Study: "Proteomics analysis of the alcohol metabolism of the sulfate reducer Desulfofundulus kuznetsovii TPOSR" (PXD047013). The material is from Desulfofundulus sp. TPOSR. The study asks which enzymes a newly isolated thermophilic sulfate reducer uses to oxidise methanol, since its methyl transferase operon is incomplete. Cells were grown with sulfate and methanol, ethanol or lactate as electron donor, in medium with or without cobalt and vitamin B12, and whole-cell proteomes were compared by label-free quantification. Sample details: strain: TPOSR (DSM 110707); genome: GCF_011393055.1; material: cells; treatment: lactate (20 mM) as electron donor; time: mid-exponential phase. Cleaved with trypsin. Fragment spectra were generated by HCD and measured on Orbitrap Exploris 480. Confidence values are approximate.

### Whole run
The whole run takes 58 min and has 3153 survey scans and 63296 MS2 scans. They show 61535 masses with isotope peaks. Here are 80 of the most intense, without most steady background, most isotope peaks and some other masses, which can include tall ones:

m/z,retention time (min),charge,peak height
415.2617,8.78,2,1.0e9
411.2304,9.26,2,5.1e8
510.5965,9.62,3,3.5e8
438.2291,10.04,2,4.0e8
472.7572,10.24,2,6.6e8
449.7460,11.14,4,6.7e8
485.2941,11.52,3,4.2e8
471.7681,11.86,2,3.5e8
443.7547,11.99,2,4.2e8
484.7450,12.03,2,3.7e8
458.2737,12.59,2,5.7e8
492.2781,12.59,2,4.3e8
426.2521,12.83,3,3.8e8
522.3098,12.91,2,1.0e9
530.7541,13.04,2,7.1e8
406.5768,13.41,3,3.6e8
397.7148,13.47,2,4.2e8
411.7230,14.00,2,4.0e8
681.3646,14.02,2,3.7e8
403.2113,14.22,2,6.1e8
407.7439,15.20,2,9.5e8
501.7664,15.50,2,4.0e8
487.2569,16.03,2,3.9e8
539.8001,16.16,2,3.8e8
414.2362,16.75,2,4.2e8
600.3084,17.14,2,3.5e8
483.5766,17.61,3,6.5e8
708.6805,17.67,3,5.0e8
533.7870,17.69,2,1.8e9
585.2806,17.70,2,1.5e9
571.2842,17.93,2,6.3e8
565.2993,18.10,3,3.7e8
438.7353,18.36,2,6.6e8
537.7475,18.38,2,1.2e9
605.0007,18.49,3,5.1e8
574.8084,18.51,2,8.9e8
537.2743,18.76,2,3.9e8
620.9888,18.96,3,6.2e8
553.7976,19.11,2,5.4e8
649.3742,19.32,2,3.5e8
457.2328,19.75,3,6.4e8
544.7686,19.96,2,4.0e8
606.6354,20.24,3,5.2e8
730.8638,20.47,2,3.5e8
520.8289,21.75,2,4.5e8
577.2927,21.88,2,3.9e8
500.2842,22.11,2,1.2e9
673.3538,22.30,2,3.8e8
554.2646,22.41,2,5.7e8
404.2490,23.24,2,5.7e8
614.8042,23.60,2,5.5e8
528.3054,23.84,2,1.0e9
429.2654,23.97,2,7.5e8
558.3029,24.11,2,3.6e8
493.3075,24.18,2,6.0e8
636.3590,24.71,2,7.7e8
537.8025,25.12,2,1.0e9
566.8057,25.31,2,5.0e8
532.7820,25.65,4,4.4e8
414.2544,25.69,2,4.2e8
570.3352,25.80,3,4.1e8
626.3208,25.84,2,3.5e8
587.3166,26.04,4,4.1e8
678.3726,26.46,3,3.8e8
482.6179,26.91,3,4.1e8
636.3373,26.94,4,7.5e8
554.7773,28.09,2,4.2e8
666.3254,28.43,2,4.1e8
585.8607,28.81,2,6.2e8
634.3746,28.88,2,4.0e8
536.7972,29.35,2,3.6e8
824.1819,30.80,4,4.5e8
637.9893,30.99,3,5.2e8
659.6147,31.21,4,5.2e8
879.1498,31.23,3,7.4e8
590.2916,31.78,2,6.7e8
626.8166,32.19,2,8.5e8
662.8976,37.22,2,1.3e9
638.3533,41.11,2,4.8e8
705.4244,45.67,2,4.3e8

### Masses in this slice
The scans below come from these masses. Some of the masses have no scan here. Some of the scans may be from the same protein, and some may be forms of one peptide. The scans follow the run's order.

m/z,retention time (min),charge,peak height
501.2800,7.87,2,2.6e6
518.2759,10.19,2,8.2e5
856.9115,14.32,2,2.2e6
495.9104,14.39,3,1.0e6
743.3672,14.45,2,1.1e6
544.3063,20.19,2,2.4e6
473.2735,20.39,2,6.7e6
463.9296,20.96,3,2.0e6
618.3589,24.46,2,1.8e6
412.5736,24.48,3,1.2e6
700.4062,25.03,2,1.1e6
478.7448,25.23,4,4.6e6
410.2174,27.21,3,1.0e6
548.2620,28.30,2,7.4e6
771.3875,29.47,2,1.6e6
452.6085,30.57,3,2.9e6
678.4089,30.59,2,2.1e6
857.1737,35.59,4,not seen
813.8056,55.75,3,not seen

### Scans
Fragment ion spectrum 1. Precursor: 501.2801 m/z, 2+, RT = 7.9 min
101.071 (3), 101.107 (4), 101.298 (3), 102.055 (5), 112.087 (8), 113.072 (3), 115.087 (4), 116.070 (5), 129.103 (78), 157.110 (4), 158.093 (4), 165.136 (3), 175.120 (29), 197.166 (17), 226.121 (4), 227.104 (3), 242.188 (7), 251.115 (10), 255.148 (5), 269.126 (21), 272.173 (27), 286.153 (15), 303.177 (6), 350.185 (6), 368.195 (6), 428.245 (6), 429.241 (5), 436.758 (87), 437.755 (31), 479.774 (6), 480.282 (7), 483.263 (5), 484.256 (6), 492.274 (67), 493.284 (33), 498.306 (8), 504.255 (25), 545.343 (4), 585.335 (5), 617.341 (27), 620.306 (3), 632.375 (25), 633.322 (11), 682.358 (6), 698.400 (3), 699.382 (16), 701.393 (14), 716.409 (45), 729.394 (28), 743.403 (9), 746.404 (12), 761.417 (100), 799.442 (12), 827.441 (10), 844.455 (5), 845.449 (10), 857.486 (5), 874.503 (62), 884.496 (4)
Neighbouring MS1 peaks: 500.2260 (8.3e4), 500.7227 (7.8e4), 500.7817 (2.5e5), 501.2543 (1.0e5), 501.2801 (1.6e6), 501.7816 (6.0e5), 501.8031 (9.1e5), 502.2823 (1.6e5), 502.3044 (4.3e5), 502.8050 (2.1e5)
Candidate: ERVLSNQR (confidence 99%)
Marked peaks: 101.071 = imm(Q), 102.055 = a1, 112.087 = imm(R-NH3), 157.110 = y1-H2O, 158.093 = y1-NH3, 175.120 = y1, 269.126 = b2-NH3, 286.153 = b2, 303.177 = y2, 368.195 = b3-NH3, 428.245 = y7-NH3(2+), 436.758 = y7(2+), 492.274 = p-H2O(2+), 498.306 = b4, 504.255 = y4, 585.335 = b5, 617.341 = y5, 682.358 = b6-NH3, 698.400 = y6-H2O, 699.382 = b6, 716.409 = y6, 799.442 = a7, 827.441 = b7

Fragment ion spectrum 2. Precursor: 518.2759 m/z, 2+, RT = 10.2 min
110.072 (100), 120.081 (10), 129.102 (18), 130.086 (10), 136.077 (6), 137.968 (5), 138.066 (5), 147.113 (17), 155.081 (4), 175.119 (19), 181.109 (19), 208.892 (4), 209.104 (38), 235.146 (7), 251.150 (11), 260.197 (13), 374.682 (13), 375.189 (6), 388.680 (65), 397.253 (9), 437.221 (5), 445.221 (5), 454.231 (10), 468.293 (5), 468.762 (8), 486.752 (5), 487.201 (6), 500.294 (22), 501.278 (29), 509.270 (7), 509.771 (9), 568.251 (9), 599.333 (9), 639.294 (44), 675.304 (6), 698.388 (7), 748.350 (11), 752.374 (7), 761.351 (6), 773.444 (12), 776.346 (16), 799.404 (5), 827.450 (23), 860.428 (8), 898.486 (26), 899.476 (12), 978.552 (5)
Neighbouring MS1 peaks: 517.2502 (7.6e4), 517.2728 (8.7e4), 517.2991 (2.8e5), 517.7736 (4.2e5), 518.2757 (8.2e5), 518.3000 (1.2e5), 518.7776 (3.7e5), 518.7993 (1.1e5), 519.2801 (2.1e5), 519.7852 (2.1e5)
Candidate: HAEVMAHIK (confidence 99%)
Marked peaks: 110.072 = imm(H), 129.102 = y1-H2O, 130.086 = y1-NH3, 147.113 = y1, 181.109 = a2, 209.104 = b2, 251.150 = internal-HI, 260.197 = y2, 388.680 = b7(2+), 397.253 = y3, 437.221 = b4, 445.221 = b8(2+), 468.293 = y4, 509.270 = p-H2O(2+), 509.771 = p-NH3(2+), 568.251 = b5, 599.333 = y5, 639.294 = b6, 776.346 = b7, 827.450 = y7, 898.486 = y8

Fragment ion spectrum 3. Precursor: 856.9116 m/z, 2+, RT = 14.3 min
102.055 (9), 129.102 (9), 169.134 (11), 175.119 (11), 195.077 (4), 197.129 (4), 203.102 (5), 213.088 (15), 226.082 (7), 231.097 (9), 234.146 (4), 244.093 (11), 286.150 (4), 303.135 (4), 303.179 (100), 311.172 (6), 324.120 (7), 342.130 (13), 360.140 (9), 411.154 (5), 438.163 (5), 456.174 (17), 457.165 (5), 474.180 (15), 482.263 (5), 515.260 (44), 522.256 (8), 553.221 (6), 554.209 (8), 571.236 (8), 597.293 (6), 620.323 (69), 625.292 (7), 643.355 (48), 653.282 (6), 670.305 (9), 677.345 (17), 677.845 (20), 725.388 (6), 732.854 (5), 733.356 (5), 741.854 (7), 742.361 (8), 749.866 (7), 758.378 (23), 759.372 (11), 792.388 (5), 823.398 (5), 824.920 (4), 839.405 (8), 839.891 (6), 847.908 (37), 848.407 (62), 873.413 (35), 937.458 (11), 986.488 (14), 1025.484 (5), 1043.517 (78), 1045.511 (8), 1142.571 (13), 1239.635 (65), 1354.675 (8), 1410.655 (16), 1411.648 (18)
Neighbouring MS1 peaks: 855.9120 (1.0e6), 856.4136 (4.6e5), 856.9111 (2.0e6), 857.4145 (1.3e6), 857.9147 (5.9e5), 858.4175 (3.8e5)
Candidate: ETENPVGIDDKPDQR (confidence 99%)
Marked peaks: 102.055 = a1, 169.134 = internal-PV-CO, 175.119 = y1, 197.129 = internal-PV, 203.102 = a2, 213.088 = b2-H2O, 226.082 = internal-EN-H2O, 231.097 = b2, 244.093 = internal-EN, 286.150 = y2-NH3, 303.179 = y2, 311.172 = internal-NPV, 342.130 = b3-H2O, 360.140 = b3, 456.174 = b4-H2O, 457.165 = b4-NH3, 474.180 = b4, 482.263 = internal-PVGID, 515.260 = y4, 522.256 = y9(2+), 553.221 = b5-H2O, 554.209 = b5-NH3, 571.236 = b5, 597.293 = internal-PVGIDD, 620.323 = y11(2+), 643.355 = y5, 653.282 = b6-NH3, 670.305 = b6, 677.345 = y12(2+), 677.845 = y12(2+) 13C, 732.854 = y13-H2O(2+), 733.356 = y13-NH3(2+), 741.854 = y13(2+), 742.361 = y13(2+) 13C, 758.378 = y6, 792.388 = y14(2+), 823.398 = b8-NH3, 847.908 = p-H2O(2+), 848.407 = p-NH3(2+), 873.413 = y7, 986.488 = y8, 1025.484 = y9-H2O, 1043.517 = y9, 1142.571 = y10, 1239.635 = y11, 1410.655 = b13, 1411.648 = b13 13C

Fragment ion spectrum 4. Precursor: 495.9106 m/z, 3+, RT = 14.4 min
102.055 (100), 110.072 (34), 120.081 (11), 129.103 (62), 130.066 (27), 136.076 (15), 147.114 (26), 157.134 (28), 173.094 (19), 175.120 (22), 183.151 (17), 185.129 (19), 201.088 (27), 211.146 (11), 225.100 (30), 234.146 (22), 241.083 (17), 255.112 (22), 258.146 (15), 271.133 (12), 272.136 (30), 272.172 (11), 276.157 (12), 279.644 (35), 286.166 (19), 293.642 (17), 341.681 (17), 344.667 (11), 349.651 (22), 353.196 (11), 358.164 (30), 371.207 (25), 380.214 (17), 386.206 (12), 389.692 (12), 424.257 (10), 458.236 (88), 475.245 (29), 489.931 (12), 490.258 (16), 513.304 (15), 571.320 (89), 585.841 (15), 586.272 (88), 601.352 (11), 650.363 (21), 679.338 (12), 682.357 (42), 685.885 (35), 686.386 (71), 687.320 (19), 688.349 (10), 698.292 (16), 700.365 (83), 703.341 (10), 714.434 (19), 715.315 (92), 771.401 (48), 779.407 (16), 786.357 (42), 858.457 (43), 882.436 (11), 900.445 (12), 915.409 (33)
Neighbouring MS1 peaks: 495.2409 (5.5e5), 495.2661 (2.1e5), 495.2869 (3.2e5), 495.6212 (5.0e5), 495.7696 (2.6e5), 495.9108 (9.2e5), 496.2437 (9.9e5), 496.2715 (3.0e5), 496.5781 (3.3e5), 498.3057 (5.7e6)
Candidate: DRWQEAELSHSK (confidence 99%)
Marked peaks: 102.055 = imm(E), 110.072 = imm(H), 129.103 = y1-H2O, 147.114 = y1, 173.094 = internal-EA-CO, 201.088 = internal-EA, 225.100 = internal-SH, 234.146 = y2, 255.112 = b2-NH3, 272.136 = b2, 286.166 = y5(2+), 293.642 = b4(2+), 341.681 = y6-H2O(2+), 349.651 = b5-NH3(2+), 353.196 = y3-H2O, 358.164 = b5(2+), 371.207 = y3, 386.206 = y7(2+), 458.236 = y4, 571.320 = y5, 586.272 = b4, 682.357 = y6-H2O, 687.320 = a5, 698.292 = b5-NH3, 700.365 = y6, 715.315 = b5, 771.401 = y7, 786.357 = b6, 882.436 = y8-H2O, 900.445 = y8, 915.409 = b7

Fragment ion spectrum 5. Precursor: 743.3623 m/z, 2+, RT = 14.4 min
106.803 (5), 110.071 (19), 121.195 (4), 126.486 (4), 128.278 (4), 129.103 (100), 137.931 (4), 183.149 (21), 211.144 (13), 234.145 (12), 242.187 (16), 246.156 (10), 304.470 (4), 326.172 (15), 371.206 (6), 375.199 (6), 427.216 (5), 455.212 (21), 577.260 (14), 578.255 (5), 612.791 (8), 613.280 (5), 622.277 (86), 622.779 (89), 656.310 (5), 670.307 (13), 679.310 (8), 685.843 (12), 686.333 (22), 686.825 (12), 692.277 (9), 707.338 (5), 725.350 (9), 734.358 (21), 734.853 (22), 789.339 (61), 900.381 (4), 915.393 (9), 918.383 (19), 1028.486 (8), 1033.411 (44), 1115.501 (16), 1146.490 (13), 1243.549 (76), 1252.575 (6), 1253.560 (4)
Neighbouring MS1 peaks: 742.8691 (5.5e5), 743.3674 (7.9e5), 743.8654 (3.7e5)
The same neutral mass as scan 4, at another charge and at about the same time. Shared peaks include scan 4's b7, y2 and y3.
Candidate: DRWQEAELSHSK (confidence 98%)
Marked peaks: 110.071 = imm(H), 129.103 = y1-H2O, 234.145 = y2, 371.206 = y3, 670.307 = b11(2+), 685.843 = y11(2+), 734.358 = p-H2O(2+), 734.853 = p-NH3(2+), 915.393 = b7, 1028.486 = b8, 1115.501 = b9, 1252.575 = b10

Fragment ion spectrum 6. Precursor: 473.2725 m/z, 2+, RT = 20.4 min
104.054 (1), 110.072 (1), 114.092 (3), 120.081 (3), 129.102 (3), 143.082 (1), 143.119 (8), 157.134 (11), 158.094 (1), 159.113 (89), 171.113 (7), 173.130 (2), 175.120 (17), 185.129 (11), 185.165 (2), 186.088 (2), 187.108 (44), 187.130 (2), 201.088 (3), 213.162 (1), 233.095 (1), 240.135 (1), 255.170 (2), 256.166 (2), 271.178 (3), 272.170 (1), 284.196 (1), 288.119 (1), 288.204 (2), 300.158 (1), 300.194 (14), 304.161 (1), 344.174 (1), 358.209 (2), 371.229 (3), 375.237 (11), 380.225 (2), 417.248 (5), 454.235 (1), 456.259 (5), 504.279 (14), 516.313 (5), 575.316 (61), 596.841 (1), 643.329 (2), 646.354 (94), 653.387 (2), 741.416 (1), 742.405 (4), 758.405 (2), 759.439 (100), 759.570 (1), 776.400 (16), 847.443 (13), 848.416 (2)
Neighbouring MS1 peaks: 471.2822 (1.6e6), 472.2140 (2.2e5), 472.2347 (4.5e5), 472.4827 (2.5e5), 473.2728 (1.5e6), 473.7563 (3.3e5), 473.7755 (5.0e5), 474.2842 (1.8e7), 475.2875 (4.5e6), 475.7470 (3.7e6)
Candidate: SVLAAESLR (confidence 99%)
Marked peaks: 143.082 = internal-AA, 157.134 = internal-LA-CO, 158.094 = y1-NH3, 159.113 = a2, 175.120 = y1, 185.129 = internal-LA, 185.165 = internal-VL-CO, 187.108 = b2, 201.088 = internal-AE, 213.162 = internal-VL, 256.166 = internal-LAA, 271.178 = y2-NH3, 284.196 = internal-VLA, 288.119 = internal-AES, 288.204 = y2, 300.194 = b3, 358.209 = y3-NH3, 371.229 = b4, 375.237 = y3, 380.225 = y7(2+), 504.279 = y4, 575.316 = y5, 646.354 = y6, 742.405 = y7-NH3, 759.439 = y7

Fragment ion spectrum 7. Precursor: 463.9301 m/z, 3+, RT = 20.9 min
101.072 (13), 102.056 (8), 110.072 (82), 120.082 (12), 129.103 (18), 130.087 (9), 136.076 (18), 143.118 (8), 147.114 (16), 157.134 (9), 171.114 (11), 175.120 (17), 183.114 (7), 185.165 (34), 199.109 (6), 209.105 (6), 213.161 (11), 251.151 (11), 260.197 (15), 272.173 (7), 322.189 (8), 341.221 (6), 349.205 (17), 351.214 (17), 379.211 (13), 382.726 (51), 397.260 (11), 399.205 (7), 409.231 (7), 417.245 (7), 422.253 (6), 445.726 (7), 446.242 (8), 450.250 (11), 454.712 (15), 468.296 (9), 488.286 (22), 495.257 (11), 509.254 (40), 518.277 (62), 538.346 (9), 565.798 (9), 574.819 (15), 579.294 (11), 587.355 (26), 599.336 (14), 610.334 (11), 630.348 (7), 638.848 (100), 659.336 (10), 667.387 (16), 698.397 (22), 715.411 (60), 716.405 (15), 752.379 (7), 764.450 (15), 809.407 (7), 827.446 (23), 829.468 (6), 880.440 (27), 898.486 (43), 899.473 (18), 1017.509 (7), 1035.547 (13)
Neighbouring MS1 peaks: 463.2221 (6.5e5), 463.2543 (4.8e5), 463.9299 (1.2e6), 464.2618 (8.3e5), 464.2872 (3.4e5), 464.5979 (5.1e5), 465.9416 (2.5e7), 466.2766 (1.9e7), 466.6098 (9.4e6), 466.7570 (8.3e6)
Against scan 2, this peptide measures about 354.23 Da heavier. Shared peaks include scan 2's y1, y2, y3, y4, y5, y7 and y8. Moved by the same mass, divided by the ion's charge: that scan's b7(2+) to 565.798 (b11(2+) here).
Candidate: LGALHAEVMAHIK (confidence 99%)
Marked peaks: 102.056 = imm(E), 110.072 = imm(H), 129.103 = y1-H2O, 130.087 = y1-NH3, 143.118 = a2, 147.114 = y1, 171.114 = b2, 209.105 = internal-HA, 251.151 = internal-LH, 260.197 = y2, 322.189 = internal-ALH, 379.211 = internal-GALH, 397.260 = y3, 468.296 = y4, 518.277 = y9(2+), 565.798 = b11(2+), 574.819 = y10(2+), 599.336 = y5, 610.334 = y11(2+), 638.848 = y12(2+), 827.446 = y7, 898.486 = y8, 1035.547 = y9

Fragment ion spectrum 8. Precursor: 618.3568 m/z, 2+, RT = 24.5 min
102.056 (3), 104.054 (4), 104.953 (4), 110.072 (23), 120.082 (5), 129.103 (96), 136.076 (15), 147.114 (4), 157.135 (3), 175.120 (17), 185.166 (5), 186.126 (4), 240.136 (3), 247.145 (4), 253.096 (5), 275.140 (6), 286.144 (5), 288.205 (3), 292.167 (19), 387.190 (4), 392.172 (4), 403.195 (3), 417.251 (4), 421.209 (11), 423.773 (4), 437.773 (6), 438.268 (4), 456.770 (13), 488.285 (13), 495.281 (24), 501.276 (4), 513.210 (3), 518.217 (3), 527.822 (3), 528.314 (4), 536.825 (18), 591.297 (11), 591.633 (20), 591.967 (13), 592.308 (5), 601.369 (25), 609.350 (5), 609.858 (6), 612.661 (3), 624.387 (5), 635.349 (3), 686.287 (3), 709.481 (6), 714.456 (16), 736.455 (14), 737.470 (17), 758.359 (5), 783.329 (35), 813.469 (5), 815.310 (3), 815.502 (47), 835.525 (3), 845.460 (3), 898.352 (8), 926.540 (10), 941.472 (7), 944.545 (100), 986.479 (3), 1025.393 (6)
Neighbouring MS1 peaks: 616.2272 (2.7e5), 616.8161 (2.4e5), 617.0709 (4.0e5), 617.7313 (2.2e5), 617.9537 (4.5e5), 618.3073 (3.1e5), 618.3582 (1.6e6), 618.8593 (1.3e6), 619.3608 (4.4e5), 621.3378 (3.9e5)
Candidate: YKETLLALER (confidence 99%)
Marked peaks: 102.056 = imm(E), 136.076 = imm(Y), 175.120 = y1, 275.140 = b2-NH3, 292.167 = b2, 403.195 = b3-H2O, 417.251 = y3, 421.209 = b3, 488.285 = y4, 527.822 = y9-H2O(2+), 528.314 = y9-NH3(2+), 536.825 = y9(2+), 601.369 = y5, 609.350 = p-H2O(2+), 635.349 = b5, 714.456 = y6, 815.502 = y7, 926.540 = y8-H2O, 944.545 = y8

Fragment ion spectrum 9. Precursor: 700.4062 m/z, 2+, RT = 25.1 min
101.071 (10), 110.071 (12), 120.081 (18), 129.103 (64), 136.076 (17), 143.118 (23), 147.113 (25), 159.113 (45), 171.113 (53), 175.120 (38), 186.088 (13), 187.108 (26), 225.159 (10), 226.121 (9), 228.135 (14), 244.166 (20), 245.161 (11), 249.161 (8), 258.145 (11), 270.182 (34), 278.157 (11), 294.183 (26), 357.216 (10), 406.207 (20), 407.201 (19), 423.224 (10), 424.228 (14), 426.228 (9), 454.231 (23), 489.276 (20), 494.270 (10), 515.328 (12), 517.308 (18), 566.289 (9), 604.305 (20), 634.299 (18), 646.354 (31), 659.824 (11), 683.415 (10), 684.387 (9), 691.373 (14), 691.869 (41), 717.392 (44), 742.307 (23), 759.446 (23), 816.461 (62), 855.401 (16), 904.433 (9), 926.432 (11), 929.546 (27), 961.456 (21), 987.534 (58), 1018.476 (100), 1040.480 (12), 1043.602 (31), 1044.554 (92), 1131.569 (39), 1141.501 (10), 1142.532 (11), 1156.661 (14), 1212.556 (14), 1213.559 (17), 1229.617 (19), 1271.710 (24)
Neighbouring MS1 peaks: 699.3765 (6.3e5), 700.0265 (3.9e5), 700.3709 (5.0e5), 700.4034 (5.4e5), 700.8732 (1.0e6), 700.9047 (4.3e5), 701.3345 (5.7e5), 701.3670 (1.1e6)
Candidate: KDLNLVLDTNVR (confidence 90%)
Marked peaks: 175.120 = y1, 226.121 = b2-H2O, 357.216 = b3, 454.231 = b4-NH3, 489.276 = y4, 604.305 = y5, 683.415 = b6, 717.392 = y6, 816.461 = y7, 929.546 = y8, 1043.602 = y9, 1156.661 = y10, 1271.710 = y11

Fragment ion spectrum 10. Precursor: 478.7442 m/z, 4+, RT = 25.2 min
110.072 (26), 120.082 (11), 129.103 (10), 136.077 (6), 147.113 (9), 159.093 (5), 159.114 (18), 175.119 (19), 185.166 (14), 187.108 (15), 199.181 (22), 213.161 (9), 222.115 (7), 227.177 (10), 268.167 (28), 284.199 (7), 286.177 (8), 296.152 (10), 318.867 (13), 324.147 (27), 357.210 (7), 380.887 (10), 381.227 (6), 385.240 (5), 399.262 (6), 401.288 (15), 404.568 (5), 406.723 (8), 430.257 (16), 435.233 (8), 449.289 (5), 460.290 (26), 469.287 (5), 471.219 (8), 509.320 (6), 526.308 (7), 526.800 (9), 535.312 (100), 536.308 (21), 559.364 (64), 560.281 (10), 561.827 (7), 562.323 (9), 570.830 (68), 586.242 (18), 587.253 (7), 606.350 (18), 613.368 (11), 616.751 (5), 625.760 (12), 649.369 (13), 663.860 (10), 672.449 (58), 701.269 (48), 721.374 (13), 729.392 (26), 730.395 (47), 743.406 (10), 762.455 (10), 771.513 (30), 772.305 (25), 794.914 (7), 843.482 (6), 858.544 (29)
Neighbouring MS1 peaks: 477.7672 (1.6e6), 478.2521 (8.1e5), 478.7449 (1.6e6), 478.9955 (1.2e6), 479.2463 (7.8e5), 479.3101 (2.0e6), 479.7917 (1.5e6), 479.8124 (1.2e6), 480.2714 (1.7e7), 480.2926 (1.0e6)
Candidate: HWFDDAADGKRPDILR (confidence 99%)
Marked peaks: 110.072 = imm(H), 120.082 = imm(F), 159.093 = imm(W), 175.119 = y1, 199.181 = internal-IL-CO, 227.177 = internal-IL, 296.152 = a2, 318.867 = y8(3+), 324.147 = b2, 357.210 = y9(3+), 380.887 = y10(3+), 385.240 = y6(2+), 401.288 = y3, 404.568 = y11(3+), 449.289 = y7(2+), 469.287 = y8-NH3(2+), 471.219 = b3, 526.308 = y9-H2O(2+), 526.800 = y9-NH3(2+), 535.312 = y9(2+), 561.827 = y10-H2O(2+), 562.323 = y10-NH3(2+), 570.830 = y10(2+), 586.242 = b4, 606.350 = y11(2+), 613.368 = y5, 663.860 = y12(2+), 701.269 = b5, 721.374 = y13(2+), 772.305 = b6, 794.914 = y14(2+)

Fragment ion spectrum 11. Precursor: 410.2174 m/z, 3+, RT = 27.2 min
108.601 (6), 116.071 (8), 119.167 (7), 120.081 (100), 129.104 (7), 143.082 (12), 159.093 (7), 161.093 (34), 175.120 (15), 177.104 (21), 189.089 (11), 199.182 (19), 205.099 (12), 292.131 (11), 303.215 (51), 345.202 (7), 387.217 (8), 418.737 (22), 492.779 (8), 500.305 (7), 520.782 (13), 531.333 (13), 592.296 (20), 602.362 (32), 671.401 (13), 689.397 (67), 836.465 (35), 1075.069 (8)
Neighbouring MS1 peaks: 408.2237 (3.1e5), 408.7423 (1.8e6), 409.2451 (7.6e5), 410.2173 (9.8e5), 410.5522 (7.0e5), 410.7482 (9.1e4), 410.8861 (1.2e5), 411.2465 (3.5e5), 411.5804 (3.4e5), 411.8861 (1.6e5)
Candidate: TSGFFSALDKR (confidence 99%)
Marked peaks: 120.081 = imm(F), 161.093 = a2, 175.120 = y1, 177.104 = internal-GF-CO, 189.089 = b2, 205.099 = internal-GF, 292.131 = internal-SGF, 303.215 = y2, 345.202 = y6(2+), 418.737 = y7(2+), 520.782 = y9(2+), 531.333 = y4, 602.362 = y5, 689.397 = y6, 836.465 = y7

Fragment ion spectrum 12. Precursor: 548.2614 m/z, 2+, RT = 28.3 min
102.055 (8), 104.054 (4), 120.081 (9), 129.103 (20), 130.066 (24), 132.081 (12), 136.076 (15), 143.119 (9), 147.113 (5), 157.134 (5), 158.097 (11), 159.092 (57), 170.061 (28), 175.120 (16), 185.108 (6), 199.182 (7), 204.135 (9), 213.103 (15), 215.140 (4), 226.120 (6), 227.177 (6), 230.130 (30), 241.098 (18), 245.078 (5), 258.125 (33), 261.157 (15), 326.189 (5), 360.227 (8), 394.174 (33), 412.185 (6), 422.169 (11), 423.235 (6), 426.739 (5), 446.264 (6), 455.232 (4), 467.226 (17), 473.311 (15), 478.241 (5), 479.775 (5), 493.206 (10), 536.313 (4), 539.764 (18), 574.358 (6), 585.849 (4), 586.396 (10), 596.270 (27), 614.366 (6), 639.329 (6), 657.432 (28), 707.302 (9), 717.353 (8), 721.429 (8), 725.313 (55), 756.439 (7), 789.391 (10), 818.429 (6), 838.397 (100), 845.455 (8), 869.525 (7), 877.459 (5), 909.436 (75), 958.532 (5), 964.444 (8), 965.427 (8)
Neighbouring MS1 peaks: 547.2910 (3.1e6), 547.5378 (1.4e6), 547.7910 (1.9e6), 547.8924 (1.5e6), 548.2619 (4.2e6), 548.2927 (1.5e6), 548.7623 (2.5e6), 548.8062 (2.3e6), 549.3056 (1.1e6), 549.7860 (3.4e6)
Candidate: WALEEYER (confidence 99%)
Marked peaks: 102.055 = imm(E), 136.076 = imm(Y), 159.092 = imm(W), 175.120 = y1, 230.130 = a2, 258.125 = b2, 467.226 = y3, 596.270 = y4, 707.302 = y5-H2O, 725.313 = y5, 838.397 = y6, 909.436 = y7
Probably mixed in: RPDGSYIKFDENAAVIIKDDKSPR, 5+, precursor 547.69. Ions: 717.353 = y6, 789.391 = b7, 845.455 = y7, 958.532 = y8

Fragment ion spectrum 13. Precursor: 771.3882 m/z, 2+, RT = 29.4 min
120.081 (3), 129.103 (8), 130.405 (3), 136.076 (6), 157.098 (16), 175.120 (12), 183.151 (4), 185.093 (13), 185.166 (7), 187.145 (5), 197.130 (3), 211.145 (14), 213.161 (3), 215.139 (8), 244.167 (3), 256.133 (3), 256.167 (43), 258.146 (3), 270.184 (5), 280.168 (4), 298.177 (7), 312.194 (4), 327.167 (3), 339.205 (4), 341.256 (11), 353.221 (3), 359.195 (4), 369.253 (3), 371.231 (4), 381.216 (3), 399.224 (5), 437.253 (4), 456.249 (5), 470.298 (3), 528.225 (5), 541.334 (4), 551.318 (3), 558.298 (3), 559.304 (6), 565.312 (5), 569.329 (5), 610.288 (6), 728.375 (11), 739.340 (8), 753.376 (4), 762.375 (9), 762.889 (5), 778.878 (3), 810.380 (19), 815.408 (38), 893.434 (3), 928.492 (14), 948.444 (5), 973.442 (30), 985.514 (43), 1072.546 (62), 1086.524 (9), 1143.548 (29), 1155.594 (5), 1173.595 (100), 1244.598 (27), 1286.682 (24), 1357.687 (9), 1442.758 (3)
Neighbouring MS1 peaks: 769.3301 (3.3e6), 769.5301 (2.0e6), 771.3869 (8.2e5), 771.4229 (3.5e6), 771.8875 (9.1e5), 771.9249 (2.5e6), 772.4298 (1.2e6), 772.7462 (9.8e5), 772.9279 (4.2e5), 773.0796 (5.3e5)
Candidate: SPLTGLYAESYAGGR (confidence 99%)
Marked peaks: 136.076 = imm(Y), 157.098 = a2, 175.120 = y1, 185.093 = b2, 270.184 = a3, 280.168 = b3-H2O, 298.177 = b3, 312.194 = internal-PLT, 371.231 = a4, 381.216 = b4-H2O, 399.224 = b4, 456.249 = b5, 541.334 = a6, 551.318 = b6-H2O, 569.329 = b6, 739.340 = y7, 762.375 = p-H2O(2+), 810.380 = y8, 973.442 = y9, 1086.524 = y10, 1143.548 = y11, 1244.598 = y12, 1357.687 = y13
Probably mixed in: VGVITSGISYQYVR, 2+, precursor 771.42. Ions: 256.167 = b3, 369.253 = b4, 437.253 = y3, 470.298 = b5, 565.312 = y4, 728.375 = y5, 815.408 = y6, 928.492 = y7, 985.514 = y8, 1072.546 = y9, 1173.595 = y10, 1286.682 = y11

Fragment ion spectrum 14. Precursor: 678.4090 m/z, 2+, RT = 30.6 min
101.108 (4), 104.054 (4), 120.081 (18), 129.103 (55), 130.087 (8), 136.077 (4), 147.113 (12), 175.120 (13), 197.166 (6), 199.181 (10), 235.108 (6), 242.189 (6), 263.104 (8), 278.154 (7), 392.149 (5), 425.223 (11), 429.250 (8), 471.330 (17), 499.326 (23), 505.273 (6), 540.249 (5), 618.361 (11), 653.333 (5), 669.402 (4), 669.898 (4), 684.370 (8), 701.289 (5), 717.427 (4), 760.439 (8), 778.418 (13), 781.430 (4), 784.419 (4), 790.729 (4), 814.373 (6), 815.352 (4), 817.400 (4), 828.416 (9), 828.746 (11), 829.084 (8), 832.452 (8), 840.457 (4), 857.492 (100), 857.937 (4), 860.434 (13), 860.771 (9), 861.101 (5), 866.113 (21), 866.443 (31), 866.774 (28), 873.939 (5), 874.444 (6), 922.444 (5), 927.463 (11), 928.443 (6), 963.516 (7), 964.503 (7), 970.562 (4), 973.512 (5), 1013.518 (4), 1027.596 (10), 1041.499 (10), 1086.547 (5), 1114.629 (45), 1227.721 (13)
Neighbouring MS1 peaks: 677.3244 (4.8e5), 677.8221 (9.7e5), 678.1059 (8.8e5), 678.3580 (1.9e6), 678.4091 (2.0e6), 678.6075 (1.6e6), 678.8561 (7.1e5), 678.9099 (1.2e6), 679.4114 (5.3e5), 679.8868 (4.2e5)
Candidate: KLSGLPPEVFLR (confidence 99%)
Marked peaks: 101.108 = a1, 120.081 = imm(F), 175.120 = y1, 242.189 = b2, 429.250 = y7(2+), 471.330 = a5, 499.326 = b5, 669.402 = p-H2O(2+), 669.898 = p-NH3(2+), 760.439 = y6, 840.457 = y7-NH3, 857.492 = y7, 1027.596 = y9, 1114.629 = y10, 1227.721 = y11

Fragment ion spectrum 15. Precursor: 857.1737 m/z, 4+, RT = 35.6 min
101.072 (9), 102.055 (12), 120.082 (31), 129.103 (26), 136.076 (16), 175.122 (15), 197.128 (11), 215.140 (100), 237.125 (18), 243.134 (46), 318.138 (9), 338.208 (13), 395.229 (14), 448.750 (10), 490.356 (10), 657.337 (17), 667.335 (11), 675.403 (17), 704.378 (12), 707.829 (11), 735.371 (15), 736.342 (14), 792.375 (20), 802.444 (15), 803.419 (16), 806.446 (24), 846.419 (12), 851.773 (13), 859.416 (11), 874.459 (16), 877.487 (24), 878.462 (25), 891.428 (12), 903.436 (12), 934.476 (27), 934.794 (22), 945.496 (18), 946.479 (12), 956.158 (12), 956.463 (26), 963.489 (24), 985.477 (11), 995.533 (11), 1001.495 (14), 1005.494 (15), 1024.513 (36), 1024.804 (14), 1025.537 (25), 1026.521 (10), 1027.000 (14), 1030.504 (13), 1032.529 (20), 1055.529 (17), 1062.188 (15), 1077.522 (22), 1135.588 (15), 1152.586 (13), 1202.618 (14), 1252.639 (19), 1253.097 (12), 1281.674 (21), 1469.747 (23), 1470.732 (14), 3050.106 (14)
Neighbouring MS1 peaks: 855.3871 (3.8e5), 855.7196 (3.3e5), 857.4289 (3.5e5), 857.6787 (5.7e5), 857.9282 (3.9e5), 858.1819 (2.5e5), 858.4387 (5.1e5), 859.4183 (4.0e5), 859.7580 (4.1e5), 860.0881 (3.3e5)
Candidate: EIIGFGTGVGPHGENNYTISTEQFAMADITKK (confidence 90%)
Marked peaks: 101.072 = imm(Q), 102.055 = a1, 120.082 = imm(F), 129.103 = y1-H2O, 136.076 = imm(Y), 215.140 = a2, 243.134 = b2, 338.208 = y6(2+), 395.229 = b4-H2O, 667.335 = b14-H2O(2+), 675.403 = y6, 735.371 = y13(2+), 806.446 = y7, 874.459 = b9, 877.487 = y8, 903.436 = y25(3+), 1135.588 = y10-NH3, 1152.586 = y10, 1281.674 = y11, 1469.747 = y13

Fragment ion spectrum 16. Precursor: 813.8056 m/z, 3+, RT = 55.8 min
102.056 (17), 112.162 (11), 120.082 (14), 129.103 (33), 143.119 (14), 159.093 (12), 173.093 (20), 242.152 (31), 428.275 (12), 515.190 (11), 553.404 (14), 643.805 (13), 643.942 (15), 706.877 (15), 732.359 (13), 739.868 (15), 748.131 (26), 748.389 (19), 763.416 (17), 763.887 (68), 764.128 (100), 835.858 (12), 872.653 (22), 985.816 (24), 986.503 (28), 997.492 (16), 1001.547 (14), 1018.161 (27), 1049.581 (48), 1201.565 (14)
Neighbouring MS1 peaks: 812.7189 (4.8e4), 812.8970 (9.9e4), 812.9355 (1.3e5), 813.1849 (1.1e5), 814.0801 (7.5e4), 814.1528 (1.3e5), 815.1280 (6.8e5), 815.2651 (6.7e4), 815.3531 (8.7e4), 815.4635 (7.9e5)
Candidate: unassigned

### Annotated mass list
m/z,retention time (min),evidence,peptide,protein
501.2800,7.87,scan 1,ERVLSNQR,DNA phosphorothioation-dependent restriction protein DptH (A0A1M6E0T0)
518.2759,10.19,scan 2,HAEVMAHIK,DNA phosphorothioation-dependent restriction protein DptH (A0A1M6E0T0)
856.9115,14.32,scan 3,ETENPVGIDDKPDQR,DNA phosphorothioation-dependent restriction protein DptH (A0A1M6E0T0)
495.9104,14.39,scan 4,DRWQEAELSHSK,DNA phosphorothioation-dependent restriction protein DptH (A0A1M6E0T0)
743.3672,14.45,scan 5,DRWQEAELSHSK,DNA phosphorothioation-dependent restriction protein DptH (A0A1M6E0T0)
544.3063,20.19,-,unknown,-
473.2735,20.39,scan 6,SVLAAESLR,DNA phosphorothioation-dependent restriction protein DptH (A0A1M6E0T0)
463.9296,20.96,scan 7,LGALHAEVMAHIK,DNA phosphorothioation-dependent restriction protein DptH (A0A1M6E0T0)
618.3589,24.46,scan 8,YKETLLALER,DNA phosphorothioation-dependent restriction protein DptH (A0A1M6E0T0)
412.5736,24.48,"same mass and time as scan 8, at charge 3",YKETLLALER,DNA phosphorothioation-dependent restriction protein DptH (A0A1M6E0T0)
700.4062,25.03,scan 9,KDLNLVLDTNVR,DNA phosphorothioation-dependent restriction protein DptH (A0A1M6E0T0)
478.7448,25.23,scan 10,HWFDDAADGKRPDILR,DNA phosphorothioation-dependent restriction protein DptH (A0A1M6E0T0)
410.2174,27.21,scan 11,TSGFFSALDKR,DNA phosphorothioation-dependent restriction protein DptH (A0A1M6E0T0)
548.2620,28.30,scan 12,WALEEYER,DNA phosphorothioation-dependent restriction protein DptH (A0A1M6E0T0)
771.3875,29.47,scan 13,SPLTGLYAESYAGGR,Aldehyde:ferredoxin oxidoreductase (A0A1M6LUT6)
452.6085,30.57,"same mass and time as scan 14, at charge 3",KLSGLPPEVFLR,DNA phosphorothioation-dependent restriction protein DptH (A0A1M6E0T0)
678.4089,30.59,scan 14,KLSGLPPEVFLR,DNA phosphorothioation-dependent restriction protein DptH (A0A1M6E0T0)
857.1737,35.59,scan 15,EIIGFGTGVGPHGENNYTISTEQFAMADITKK,DNA phosphorothioation-dependent restriction protein DptH (A0A1M6E0T0)
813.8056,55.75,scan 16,unknown,-

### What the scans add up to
- Scans 1, 2, 3, 4, 5, 6, 7, 8, 9, 10, 11, 12, 14 and 15: 13 peptides of DNA phosphorothioation-dependent restriction protein DptH (SAMN02745219_01086, A0A1M6E0T0, Desulfofundulus thermosubterraneus). These scans cover residues 338-349, 366-374, 495-502, 577-587, 704-715, 840-851, 936-943, 946-958, 1017-1048, 1126-1141, 1192-1206 and 1227-1236 of its 1336 residues.